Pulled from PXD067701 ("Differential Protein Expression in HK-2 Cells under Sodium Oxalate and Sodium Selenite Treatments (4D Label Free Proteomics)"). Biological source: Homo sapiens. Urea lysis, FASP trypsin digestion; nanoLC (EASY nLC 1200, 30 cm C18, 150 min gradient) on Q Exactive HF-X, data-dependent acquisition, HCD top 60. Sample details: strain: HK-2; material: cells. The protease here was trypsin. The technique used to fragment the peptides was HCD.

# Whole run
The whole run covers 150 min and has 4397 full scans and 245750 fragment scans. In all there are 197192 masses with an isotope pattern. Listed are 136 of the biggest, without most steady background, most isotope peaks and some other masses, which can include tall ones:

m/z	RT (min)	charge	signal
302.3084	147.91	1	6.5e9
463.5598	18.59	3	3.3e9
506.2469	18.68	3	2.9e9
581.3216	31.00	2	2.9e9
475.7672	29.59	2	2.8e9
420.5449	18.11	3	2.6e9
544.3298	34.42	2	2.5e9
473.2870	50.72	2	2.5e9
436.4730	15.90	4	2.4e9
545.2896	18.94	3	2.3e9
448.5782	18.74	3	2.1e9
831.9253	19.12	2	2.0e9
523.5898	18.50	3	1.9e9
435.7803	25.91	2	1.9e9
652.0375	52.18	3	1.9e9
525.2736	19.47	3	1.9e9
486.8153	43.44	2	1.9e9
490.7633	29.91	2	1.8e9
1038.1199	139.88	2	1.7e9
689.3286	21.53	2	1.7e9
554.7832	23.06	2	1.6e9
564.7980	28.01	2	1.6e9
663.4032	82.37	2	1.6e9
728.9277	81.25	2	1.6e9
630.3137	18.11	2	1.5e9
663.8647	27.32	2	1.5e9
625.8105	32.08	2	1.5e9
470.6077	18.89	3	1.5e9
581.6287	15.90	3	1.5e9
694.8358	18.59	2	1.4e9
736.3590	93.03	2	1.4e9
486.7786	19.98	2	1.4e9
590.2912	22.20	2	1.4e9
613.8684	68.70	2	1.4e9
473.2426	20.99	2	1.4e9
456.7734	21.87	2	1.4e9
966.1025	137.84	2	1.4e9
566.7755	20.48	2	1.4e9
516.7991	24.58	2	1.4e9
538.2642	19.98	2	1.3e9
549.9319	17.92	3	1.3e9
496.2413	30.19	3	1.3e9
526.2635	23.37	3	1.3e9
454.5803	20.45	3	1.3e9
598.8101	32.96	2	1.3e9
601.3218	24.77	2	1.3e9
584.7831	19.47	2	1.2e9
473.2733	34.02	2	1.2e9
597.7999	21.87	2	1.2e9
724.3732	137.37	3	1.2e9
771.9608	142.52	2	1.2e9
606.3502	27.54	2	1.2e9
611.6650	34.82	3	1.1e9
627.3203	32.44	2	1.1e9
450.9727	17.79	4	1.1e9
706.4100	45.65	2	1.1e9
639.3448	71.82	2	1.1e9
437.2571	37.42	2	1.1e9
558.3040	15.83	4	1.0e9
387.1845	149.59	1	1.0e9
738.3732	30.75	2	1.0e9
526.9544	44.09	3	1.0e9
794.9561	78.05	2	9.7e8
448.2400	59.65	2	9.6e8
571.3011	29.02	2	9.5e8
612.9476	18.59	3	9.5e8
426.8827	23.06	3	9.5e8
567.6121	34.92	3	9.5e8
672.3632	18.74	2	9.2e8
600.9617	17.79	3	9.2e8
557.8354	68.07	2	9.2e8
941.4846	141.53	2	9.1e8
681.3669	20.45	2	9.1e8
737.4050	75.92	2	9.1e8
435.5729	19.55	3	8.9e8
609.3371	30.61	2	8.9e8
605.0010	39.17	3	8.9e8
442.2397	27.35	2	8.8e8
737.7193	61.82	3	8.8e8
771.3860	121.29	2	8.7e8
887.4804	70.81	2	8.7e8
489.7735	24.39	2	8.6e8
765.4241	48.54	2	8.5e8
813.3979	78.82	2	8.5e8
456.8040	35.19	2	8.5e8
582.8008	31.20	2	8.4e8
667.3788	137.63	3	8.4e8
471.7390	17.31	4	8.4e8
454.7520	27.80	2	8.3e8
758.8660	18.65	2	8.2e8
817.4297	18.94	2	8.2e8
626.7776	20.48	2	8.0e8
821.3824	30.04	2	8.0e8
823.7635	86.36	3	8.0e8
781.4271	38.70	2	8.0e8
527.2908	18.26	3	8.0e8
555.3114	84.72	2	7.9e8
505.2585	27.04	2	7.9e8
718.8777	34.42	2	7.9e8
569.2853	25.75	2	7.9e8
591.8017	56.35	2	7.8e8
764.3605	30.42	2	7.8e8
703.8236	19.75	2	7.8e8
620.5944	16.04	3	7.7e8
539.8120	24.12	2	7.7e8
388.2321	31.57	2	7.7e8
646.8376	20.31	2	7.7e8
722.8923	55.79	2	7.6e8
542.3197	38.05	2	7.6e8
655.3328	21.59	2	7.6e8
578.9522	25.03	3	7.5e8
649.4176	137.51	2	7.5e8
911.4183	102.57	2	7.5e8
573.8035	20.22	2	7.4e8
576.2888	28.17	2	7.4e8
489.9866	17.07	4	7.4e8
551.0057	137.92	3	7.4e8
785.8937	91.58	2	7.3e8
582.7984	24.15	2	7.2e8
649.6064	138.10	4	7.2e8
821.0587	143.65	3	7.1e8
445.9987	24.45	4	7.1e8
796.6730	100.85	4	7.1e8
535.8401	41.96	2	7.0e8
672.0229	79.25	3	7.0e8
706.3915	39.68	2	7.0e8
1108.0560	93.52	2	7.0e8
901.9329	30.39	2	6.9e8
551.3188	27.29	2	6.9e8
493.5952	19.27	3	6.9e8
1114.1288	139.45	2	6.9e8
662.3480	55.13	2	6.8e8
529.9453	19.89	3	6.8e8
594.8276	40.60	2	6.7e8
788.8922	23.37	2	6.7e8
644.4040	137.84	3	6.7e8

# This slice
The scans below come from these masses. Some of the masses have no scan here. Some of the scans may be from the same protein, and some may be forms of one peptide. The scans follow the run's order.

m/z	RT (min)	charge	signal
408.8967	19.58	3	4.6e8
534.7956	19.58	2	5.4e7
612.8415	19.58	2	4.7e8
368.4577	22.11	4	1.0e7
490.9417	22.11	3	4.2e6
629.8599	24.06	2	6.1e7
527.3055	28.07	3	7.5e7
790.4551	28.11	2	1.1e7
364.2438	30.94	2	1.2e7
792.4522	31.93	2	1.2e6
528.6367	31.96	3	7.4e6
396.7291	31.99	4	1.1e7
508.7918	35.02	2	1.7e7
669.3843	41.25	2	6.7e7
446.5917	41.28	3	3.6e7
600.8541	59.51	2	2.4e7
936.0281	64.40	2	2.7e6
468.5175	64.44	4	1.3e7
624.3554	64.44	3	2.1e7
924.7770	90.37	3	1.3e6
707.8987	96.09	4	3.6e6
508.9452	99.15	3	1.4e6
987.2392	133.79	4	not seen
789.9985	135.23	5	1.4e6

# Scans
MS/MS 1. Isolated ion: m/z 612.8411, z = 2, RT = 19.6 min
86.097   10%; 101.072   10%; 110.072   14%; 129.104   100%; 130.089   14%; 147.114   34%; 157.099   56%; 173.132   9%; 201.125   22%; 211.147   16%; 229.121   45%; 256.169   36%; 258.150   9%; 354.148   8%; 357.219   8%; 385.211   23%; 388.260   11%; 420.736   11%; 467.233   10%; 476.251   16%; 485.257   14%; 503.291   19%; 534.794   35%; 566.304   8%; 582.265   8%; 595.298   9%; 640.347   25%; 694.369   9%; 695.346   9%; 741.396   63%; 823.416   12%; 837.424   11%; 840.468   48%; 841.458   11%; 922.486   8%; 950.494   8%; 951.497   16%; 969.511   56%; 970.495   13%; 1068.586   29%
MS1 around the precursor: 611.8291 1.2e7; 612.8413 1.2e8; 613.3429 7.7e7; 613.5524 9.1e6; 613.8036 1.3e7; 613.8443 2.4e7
Peak assignments:
mz,ion
86.097,immonium L/I
101.072,immonium Q
110.072,immonium H
129.104,a2+
130.089,y1-NH3+
147.114,y1+
157.099,b2+
173.132,int VT-CO
201.125,int VT
229.121,int VE
256.169,b3+
258.150,y2-NH3+
357.219,a4+
385.211,b4+
388.260,y3+
420.736,y7++
467.233,int EVTH
476.251,y8-H2O++
485.257,y8++
503.291,y4+
534.794,y9++
640.347,y5+
741.396,y6+
837.424,b8+
840.468,y7+
950.494,b9+
951.497,y8-H2O+
969.511,y8+
1068.586,y9+
Peptide call: GVVEVTHDLQK [very strong, 99%]
Protein: Serpin H1 (SERPINH1, P50454)

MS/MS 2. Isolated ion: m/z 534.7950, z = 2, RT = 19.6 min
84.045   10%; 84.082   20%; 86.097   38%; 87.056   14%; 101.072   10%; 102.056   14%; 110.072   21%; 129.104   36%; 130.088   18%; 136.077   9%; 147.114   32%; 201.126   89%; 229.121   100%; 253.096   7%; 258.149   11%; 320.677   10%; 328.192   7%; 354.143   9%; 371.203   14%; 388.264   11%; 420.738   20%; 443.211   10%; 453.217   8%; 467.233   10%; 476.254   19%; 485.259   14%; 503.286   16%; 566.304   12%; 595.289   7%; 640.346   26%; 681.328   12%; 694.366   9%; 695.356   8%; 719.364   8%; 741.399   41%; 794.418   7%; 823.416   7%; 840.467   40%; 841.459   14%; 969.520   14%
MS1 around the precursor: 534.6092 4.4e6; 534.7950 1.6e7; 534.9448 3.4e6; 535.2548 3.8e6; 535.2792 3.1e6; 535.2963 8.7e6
Against scan 1, this peptide measures about 156.09 Da lighter. The two peak together, so the shorter may have broken off the longer in the ion source. Shared peaks include that scan's y3+, y4+, y5+, y6+, y7+, y7++, y8+ and y8++. Shifted by that mass: scan 1's b4+ to 229.121 (b2+ here), b8+ to 681.328 (b6+ here), b9+ to 794.418 (b7+ here).
Peak assignments:
mz,ion
84.045,immonium E-H2O
84.082,immonium K-NH3
86.097,immonium L/I
101.072,immonium Q
102.056,immonium E
110.072,immonium H
129.104,y1-H2O+
130.088,y1-NH3+
147.114,y1+
201.126,a2+
229.121,b2+
253.096,int HD
258.149,y2-NH3+
320.677,y5++
328.192,b3+
354.143,int THD
371.203,y6++
388.264,y3+
420.738,y7++
453.217,int VTHD
467.233,int EVTH
476.254,y8-H2O++
485.259,y8++
503.286,y4+
566.304,b5+
640.346,y5+
681.328,b6+
741.399,y6+
794.418,b7+
840.467,y7+
969.520,y8+
Peptide call: VEVTHDLQK [very strong, 99%]
Protein: Serpin H1 (SERPINH1, P50454)

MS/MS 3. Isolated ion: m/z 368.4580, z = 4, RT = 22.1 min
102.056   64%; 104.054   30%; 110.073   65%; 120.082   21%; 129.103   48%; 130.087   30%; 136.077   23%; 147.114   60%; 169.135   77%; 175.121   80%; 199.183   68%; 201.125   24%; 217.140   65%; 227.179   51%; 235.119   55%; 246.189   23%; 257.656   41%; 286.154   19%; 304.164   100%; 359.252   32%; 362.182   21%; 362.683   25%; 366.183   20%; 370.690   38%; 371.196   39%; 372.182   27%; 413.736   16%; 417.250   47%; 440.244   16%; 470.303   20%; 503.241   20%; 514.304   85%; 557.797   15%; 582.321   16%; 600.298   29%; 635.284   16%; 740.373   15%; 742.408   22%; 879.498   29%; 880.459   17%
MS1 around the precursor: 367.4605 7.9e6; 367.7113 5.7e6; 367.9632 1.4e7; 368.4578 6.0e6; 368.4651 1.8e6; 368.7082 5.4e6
Peak assignments:
mz,ion
102.056,immonium E
104.054,immonium M
110.073,immonium H
175.121,y1+
199.183,a2+
227.179,b2+
235.119,int PH
257.656,y4++
286.154,y2-H2O+
304.164,y2+
366.183,int HVE
372.182,int PHH
417.250,y3+
440.244,y7++
503.241,int HHVE
514.304,y4+
600.298,int PHHVE
742.408,y6+
Peptide call: ILMPHHVEPLER [very strong, 99%]
Protein: Serpin H1 (SERPINH1, P50454)

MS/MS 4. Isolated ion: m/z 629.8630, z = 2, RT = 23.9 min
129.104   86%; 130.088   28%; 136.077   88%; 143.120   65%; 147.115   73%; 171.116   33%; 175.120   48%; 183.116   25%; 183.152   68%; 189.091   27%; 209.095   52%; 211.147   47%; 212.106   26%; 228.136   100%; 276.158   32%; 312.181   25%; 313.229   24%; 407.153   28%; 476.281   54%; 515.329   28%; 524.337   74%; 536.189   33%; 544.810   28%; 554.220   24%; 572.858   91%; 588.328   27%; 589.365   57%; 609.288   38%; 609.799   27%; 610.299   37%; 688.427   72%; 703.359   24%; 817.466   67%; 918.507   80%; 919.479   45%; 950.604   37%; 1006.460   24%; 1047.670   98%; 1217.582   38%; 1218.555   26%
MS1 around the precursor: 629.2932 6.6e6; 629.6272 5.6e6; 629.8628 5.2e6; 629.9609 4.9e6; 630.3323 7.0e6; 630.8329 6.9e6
Peak assignments:
mz,ion
129.104,y1-H2O+
130.088,y1-NH3+
143.120,a2+
147.115,y1+
171.116,b2+
228.136,b3+
544.810,y10++
918.507,y8+
Peptide call: GLGLTEAIDKNK [moderate, 75%]
Protein: Serpin H1 (SERPINH1, P50454), if the peptide is right

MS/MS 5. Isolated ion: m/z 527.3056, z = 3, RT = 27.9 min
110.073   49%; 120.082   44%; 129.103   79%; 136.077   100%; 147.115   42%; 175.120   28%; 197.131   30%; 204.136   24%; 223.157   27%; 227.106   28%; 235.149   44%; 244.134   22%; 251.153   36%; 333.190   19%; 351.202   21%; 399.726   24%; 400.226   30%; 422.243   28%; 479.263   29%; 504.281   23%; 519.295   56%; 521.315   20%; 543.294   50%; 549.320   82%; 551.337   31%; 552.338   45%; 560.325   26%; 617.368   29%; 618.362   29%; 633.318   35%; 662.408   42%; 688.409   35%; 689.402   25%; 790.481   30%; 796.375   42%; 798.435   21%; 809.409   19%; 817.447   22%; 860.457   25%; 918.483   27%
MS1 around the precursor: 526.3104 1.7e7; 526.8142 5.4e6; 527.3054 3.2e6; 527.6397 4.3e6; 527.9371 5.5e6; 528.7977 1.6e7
Peak assignments:
mz,ion
110.073,immonium H
129.103,y1-H2O+
147.115,y1+
223.157,a2+
244.134,y2-NH3+
251.153,b2+
400.226,y7-H2O++
504.281,y4+
549.320,b6+
617.368,y5+
662.408,b7+
688.409,y6+
817.447,y7+
918.483,y8+
Peptide call: HLAGLGLTEAIDKNK [very strong, 99%]
Protein: Serpin H1 (SERPINH1, P50454)
Probably co-isolated: KVFANPEDC(cam)VAFGK (3+), giving y2+ 204.136, y4+ 422.243, y5+ 521.315, b5+ 560.325, y7+ 796.375

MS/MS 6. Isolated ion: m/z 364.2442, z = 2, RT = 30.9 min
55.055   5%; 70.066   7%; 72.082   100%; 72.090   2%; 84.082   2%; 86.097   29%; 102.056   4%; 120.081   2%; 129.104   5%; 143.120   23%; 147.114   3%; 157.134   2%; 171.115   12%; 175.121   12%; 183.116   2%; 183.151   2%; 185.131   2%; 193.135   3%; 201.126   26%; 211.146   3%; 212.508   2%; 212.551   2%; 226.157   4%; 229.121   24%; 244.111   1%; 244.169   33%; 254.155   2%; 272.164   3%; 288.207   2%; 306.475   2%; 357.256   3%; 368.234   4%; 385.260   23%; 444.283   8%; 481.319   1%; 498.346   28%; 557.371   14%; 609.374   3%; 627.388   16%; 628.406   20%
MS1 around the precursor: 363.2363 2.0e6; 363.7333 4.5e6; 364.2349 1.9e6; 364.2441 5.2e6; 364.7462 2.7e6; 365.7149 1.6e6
Peak assignments:
mz,ion
70.066,immonium P
72.082,immonium V
84.082,immonium K-NH3
86.097,immonium L/I
129.104,y1-H2O+
143.120,a2+
147.114,y1+
157.134,int AI-CO
171.115,b2+
183.116,int IS-H2O
183.151,int LP-CO
185.131,int AI
201.126,int IS
211.146,int LP
226.157,y2-H2O+
244.169,y2+
254.155,int AIS-H2O
272.164,int AIS
357.256,y3+
444.283,y4+
557.371,y5+
628.406,y6+
Peptide call: VAISLPK [very strong, 99%]
Protein: Serpin H1 (SERPINH1, P50454)

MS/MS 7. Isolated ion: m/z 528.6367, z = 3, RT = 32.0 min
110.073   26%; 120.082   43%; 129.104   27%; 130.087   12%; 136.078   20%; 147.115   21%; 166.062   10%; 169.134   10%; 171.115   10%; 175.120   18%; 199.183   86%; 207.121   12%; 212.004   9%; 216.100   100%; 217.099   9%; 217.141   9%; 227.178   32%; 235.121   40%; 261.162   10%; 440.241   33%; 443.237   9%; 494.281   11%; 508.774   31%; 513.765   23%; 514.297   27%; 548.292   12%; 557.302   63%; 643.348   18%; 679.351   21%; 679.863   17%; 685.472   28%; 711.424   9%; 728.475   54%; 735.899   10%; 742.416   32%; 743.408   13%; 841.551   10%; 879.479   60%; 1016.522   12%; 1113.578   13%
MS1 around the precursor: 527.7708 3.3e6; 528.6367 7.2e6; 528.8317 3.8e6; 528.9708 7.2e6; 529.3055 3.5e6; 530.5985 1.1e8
Relative to scan 3, this peptide measures about 113.09 Da heavier. Shared peaks include that scan's b2+, y1+, y4+, y6+ and y7++.
Peak assignments:
mz,ion
110.073,immonium H
175.120,y1+
199.183,a2+
227.178,b2+
235.121,int PH
440.241,y7++
508.774,y8++
514.297,y4+
548.292,y9-H2O++
557.302,y9++
643.348,y5+
679.351,y11++
735.899,y12++
742.416,y6+
879.479,y7+
1016.522,y8+
1113.578,y9+
Peptide call: IILMPHHVEPLER [very strong, 99%]
Protein: Serpin H1 (SERPINH1, P50454)

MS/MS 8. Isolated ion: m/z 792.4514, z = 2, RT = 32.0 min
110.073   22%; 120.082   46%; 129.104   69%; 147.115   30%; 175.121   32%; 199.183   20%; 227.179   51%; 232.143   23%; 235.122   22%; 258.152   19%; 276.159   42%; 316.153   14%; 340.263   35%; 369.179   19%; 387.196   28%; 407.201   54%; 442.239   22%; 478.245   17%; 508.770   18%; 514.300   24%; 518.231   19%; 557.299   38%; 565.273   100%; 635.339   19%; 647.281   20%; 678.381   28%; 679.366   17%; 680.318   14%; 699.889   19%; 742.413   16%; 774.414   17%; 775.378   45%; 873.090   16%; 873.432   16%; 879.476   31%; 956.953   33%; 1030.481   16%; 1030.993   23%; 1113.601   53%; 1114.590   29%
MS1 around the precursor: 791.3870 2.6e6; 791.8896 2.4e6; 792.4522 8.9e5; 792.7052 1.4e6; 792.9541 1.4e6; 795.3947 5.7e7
The same neutral mass as scan 7, at another charge and at about the same time. Recurring here: scan 7's y1+, y4+, y6+, y7+, y8++, y9+, y9++ and y11++.
Peak assignments:
mz,ion
110.073,immonium H
175.121,y1+
199.183,a2+
227.179,b2+
340.263,b3+
508.770,y8++
514.300,y4+
557.299,y9++
679.366,y11++
742.413,y6+
879.476,y7+
1113.601,y9+
Peptide call: IILMPHHVEPLER [very strong, 99%]
Protein: Serpin H1 (SERPINH1, P50454)

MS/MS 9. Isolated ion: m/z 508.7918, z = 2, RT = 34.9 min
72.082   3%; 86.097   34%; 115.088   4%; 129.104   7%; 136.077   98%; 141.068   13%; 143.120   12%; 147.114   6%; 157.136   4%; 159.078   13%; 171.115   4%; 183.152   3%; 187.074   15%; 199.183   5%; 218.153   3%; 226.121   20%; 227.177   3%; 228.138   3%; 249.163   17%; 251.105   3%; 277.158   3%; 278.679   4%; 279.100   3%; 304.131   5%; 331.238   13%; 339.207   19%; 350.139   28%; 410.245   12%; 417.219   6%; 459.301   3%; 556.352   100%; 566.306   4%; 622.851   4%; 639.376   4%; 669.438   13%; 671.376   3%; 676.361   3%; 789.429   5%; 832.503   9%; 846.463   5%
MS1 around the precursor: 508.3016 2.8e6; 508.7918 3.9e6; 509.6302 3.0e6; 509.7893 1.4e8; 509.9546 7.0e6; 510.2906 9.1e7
Peak assignments:
mz,ion
86.097,immonium L/I
129.104,y1-H2O+
143.120,a2+
147.114,y1+
171.115,b2+
228.138,b3+
676.361,y6+
846.463,y8+
Peptide call: GLGLTEAIDK [weak, 60%]
Protein: Serpin H1 (SERPINH1, P50454), if the peptide is right

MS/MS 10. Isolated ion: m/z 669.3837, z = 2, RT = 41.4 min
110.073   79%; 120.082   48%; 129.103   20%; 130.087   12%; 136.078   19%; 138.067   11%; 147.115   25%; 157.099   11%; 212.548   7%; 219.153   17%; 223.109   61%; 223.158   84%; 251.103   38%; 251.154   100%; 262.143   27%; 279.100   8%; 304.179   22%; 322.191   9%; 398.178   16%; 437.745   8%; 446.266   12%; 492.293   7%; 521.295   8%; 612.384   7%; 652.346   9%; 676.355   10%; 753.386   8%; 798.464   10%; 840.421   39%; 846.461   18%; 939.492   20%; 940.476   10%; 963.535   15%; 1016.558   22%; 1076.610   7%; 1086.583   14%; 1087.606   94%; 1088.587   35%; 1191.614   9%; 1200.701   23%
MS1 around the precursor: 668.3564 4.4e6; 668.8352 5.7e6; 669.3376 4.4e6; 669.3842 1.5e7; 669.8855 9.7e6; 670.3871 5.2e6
Compared with scan 5, the neutral mass is about 242.14 Da lighter. Shared peaks include that scan's b2+ and y1+. Shifted by that mass: scan 5's y4+ to 262.143 (y2+ here), y6+ to 446.266 (y4+ here), y8+ to 676.355 (y6+ here).
Peak assignments:
mz,ion
110.073,immonium H
129.103,y1-H2O+
130.087,y1-NH3+
147.115,y1+
223.158,a2+
251.154,b2+
262.143,y2+
304.179,b3-H2O+
322.191,b3+
437.745,b9-H2O++
446.266,y4+
492.293,b5+
676.355,y6+
846.461,y8+
963.535,b10+
1016.558,y10+
1076.610,b11+
1087.606,y11+
1191.614,b12+
1200.701,y12+
Peptide call: HLAGLGLTEAIDK [very strong, 99%]
Protein: Serpin H1 (SERPINH1, P50454)

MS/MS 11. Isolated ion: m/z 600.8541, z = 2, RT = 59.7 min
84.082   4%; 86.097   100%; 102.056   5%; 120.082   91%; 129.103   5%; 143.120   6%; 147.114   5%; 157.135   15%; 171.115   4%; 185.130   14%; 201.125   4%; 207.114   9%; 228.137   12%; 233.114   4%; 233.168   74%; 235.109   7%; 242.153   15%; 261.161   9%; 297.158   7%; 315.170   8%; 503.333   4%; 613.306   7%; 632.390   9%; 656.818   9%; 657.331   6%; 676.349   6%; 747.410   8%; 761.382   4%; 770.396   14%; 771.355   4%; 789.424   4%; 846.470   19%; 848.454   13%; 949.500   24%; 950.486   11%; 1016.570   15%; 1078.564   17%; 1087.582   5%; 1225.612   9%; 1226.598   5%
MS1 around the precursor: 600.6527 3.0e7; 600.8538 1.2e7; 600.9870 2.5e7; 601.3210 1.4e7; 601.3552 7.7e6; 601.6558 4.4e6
Compared with scan 10, the neutral mass is about 137.06 Da lighter. The peaks in common include scan 10's y1+, y6+, y8+, y10+ and y11+. Moved by the same mass: scan 10's b3+ to 185.130 (b2+ here).
Peak assignments:
mz,ion
84.082,immonium K-NH3
86.097,immonium L/I
102.056,immonium E
129.103,y1-H2O+
147.114,y1+
157.135,a2+
185.130,b2+
228.137,int GLG
242.153,b3+
676.349,y6+
789.424,y7+
846.470,y8+
1016.570,y10+
1087.582,y11+
Peptide call: LAGLGLTEAIDK [very strong, 99%]
Protein: Serpin H1 (SERPINH1, P50454)

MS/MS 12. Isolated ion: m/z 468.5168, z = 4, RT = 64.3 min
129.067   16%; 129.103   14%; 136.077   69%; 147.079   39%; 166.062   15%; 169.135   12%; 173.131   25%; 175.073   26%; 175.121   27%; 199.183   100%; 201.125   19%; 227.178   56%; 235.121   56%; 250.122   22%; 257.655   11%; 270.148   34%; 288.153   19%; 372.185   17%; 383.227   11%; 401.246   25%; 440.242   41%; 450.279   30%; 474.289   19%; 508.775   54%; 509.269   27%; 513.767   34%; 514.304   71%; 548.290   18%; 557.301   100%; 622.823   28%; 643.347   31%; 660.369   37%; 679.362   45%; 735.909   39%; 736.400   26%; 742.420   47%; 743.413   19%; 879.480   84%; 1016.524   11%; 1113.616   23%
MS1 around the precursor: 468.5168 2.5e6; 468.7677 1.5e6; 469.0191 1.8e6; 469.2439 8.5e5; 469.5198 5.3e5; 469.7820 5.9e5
Compared with scan 7, the neutral mass is about 287.15 Da heavier. Shared peaks include scan 7's y5+, y6+, y7+, y7++, y8+, y8++, y9++ and y12++.
Peak assignments:
mz,ion
147.079,a2+
173.131,int SL-CO
175.073,b2+
175.121,y1+
199.183,int LI-CO
201.125,int SL
227.178,int LI
235.121,int PH
257.655,y4++
270.148,b3-H2O+
288.153,b3+
372.185,int PHH
383.227,b4-H2O+
401.246,b4+
440.242,y7++
508.775,y8++
514.304,y4+
548.290,y9-H2O++
557.301,y9++
622.823,y10++
643.347,y5+
679.362,b12++
735.909,y12++
742.420,y6+
879.480,y7+
1016.524,y8+
Peptide call: SSLIILMPHHVEPLER [very strong, 99%]
Protein: Serpin H1 (SERPINH1, P50454)

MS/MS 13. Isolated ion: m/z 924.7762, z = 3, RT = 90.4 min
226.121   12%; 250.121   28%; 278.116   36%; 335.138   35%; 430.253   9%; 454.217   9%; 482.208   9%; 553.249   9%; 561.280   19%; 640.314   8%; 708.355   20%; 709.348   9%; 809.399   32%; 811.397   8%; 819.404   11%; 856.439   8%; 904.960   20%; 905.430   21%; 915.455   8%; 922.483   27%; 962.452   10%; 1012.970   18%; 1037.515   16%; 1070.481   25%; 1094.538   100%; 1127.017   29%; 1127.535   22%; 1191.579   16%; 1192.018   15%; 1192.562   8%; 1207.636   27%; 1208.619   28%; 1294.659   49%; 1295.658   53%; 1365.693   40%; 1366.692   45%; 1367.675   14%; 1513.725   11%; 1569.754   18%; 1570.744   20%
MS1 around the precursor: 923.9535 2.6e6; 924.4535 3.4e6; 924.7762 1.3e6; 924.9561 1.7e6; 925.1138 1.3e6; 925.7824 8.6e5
Peak assignments:
mz,ion
226.121,b3-H2O+
819.404,y13++
905.430,y7-NH3+
922.483,y7+
962.452,y16++
1012.970,y17++
1070.481,y18++
1127.017,y19++
Peptide call: ATAFELDTDGNPFDQDIYGREELR [strong, 90%]
Protein: Serpin H1 (SERPINH1, P50454)

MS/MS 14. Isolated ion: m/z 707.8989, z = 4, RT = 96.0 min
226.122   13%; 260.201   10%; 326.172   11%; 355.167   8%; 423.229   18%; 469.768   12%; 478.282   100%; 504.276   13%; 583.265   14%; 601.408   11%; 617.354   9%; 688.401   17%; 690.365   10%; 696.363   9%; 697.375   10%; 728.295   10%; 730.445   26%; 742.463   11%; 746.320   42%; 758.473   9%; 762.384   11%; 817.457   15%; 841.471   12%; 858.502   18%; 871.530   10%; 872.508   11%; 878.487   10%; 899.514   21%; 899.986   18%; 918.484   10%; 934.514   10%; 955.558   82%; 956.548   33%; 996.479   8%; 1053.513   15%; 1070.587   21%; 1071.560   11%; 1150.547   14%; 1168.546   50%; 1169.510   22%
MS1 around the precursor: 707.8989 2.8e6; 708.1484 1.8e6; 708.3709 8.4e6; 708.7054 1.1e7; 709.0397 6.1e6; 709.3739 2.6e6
Peak assignments:
mz,ion
504.276,y4+
617.354,y5+
688.401,y6+
817.457,y7+
918.484,y8+
1070.587,y10-H2O+
1071.560,y10-NH3+
Peptide call: GVVEVTHDLQK(carb)HLAGLGLTEAIDKNK [very weak, 25%]
Protein: Serpin H1 (SERPINH1, P50454), if the peptide is right

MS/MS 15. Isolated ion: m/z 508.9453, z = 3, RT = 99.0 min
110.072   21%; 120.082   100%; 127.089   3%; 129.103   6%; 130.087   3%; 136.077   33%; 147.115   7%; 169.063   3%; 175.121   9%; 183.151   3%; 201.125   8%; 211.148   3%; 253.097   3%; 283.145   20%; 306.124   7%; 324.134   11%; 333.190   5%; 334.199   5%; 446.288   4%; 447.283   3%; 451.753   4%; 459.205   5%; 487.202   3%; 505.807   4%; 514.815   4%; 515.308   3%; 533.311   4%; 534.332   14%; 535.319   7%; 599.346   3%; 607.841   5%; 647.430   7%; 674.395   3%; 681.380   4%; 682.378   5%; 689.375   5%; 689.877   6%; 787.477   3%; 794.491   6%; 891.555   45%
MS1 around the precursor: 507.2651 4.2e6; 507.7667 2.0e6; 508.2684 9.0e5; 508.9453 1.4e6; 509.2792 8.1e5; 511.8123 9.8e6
Peak assignments:
mz,ion
110.072,immonium H
120.082,immonium F
136.077,immonium Y
175.121,y1+
253.097,int DH
283.145,a2+
324.134,int ADH
446.288,y7++
514.815,y8++
534.332,y4+
607.841,y10++
647.430,y5+
689.375,y11++
689.877,y11++ 13C
794.491,y6+
891.555,y7+
Peptide call: FYADHPFIFLVR [very strong, 99%]
Protein: Serpin H1 (SERPINH1, P50454)

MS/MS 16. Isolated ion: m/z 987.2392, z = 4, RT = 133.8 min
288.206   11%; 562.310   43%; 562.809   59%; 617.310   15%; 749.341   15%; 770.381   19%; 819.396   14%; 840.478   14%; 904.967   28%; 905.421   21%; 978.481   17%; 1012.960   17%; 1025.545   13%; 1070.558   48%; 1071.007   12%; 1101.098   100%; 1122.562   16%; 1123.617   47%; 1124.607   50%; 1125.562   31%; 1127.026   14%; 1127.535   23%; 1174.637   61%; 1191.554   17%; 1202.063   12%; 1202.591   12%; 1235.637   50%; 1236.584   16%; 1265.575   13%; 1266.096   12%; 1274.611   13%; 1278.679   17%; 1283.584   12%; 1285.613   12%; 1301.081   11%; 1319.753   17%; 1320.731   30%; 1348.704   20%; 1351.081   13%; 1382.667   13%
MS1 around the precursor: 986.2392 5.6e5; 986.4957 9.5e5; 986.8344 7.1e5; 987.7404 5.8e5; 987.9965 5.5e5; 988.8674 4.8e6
Relative to scan 13, this peptide measures about 1173.62 Da heavier. The peaks in common include scan 13's y13++, y17++ and y19++.
Peak assignments:
mz,ion
288.206,y2+
770.381,b21+++
819.396,y13++
1012.960,y17++
1127.026,y19++
1127.535,y19++ 13C
1174.637,b10+
1191.554,y20++
Peptide call: KDLYLASVFHATAFELDTDGNPFDQDIYGREELR [weak, 60%]
Protein: Serpin H1 (SERPINH1, P50454), if the peptide is right

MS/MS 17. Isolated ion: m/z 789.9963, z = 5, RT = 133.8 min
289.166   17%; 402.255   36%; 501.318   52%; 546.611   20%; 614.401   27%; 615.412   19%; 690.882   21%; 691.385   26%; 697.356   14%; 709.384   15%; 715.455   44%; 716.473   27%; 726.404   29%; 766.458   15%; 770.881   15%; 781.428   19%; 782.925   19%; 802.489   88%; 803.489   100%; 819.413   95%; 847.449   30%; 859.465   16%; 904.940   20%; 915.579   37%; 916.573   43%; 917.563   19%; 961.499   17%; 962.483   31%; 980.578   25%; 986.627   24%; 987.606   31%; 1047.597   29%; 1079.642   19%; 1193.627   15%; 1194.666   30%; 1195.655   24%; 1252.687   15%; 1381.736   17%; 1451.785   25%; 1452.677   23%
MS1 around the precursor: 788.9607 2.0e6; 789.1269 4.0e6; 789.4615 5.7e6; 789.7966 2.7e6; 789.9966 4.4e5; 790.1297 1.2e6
Peak assignments:
mz,ion
546.611,y13+++
697.356,y11++
709.384,b13++
770.881,y12++
782.925,b14++
819.413,y13++
847.449,b15++
904.940,y15++
961.499,b17++
Peptide call: KDLYLASVFHATAFELDTDGNPFDQDIYGREELR [weak, 60%]
Protein: Serpin H1 (SERPINH1, P50454), if the peptide is right
Probably co-isolated: KPLVIIAEDVDGEALSTLVLNR (3+), giving y2+ 289.166, y3+ 402.255, y4+ 501.318, y6+ 715.455, y7+ 802.489, y8+ 915.579

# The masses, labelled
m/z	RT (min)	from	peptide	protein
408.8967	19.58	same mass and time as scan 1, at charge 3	GVVEVTHDLQK	SERPINH1
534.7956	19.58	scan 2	VEVTHDLQK	SERPINH1
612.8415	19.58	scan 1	GVVEVTHDLQK	SERPINH1
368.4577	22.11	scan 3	ILMPHHVEPLER	SERPINH1
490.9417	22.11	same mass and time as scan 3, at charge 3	ILMPHHVEPLER	SERPINH1
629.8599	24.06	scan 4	GLGLTEAIDKNK (uncertain)	SERPINH1, if the peptide is right
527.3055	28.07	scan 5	HLAGLGLTEAIDKNK	SERPINH1
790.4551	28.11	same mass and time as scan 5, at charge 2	HLAGLGLTEAIDKNK	SERPINH1
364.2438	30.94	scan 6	VAISLPK	SERPINH1
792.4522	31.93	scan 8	IILMPHHVEPLER	SERPINH1
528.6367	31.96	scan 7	IILMPHHVEPLER	SERPINH1
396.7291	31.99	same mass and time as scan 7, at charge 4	IILMPHHVEPLER	SERPINH1
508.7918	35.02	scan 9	GLGLTEAIDK (uncertain)	SERPINH1, if the peptide is right
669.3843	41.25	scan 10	HLAGLGLTEAIDK	SERPINH1
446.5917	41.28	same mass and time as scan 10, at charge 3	HLAGLGLTEAIDK	SERPINH1
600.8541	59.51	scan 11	LAGLGLTEAIDK	SERPINH1
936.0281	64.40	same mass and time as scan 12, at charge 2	SSLIILMPHHVEPLER	SERPINH1
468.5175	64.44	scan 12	SSLIILMPHHVEPLER	SERPINH1
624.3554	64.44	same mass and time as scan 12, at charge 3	SSLIILMPHHVEPLER	SERPINH1
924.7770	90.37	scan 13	ATAFELDTDGNPFDQDIYGREELR	SERPINH1
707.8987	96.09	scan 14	GVVEVTHDLQK(carb)HLAGLGLTEAIDKNK (only a guess)	SERPINH1, if the peptide is right
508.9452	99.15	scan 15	FYADHPFIFLVR	SERPINH1
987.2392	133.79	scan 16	KDLYLASVFHATAFELDTDGNPFDQDIYGREELR (uncertain)	SERPINH1, if the peptide is right
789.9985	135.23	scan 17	KDLYLASVFHATAFELDTDGNPFDQDIYGREELR (uncertain)	SERPINH1, if the peptide is right

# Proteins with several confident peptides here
- Scans 1, 2, 3, 5, 6, 7, 8, 10, 11, 12, 13 and 15: 11 peptides of Serpin H1 (SERPINH1, P50454). These scans cover residues 265-280, 302-334, 354-377 and 382-393 of its 418 residues. Scans 4, 9, 14, 16 and 17 may belong here too.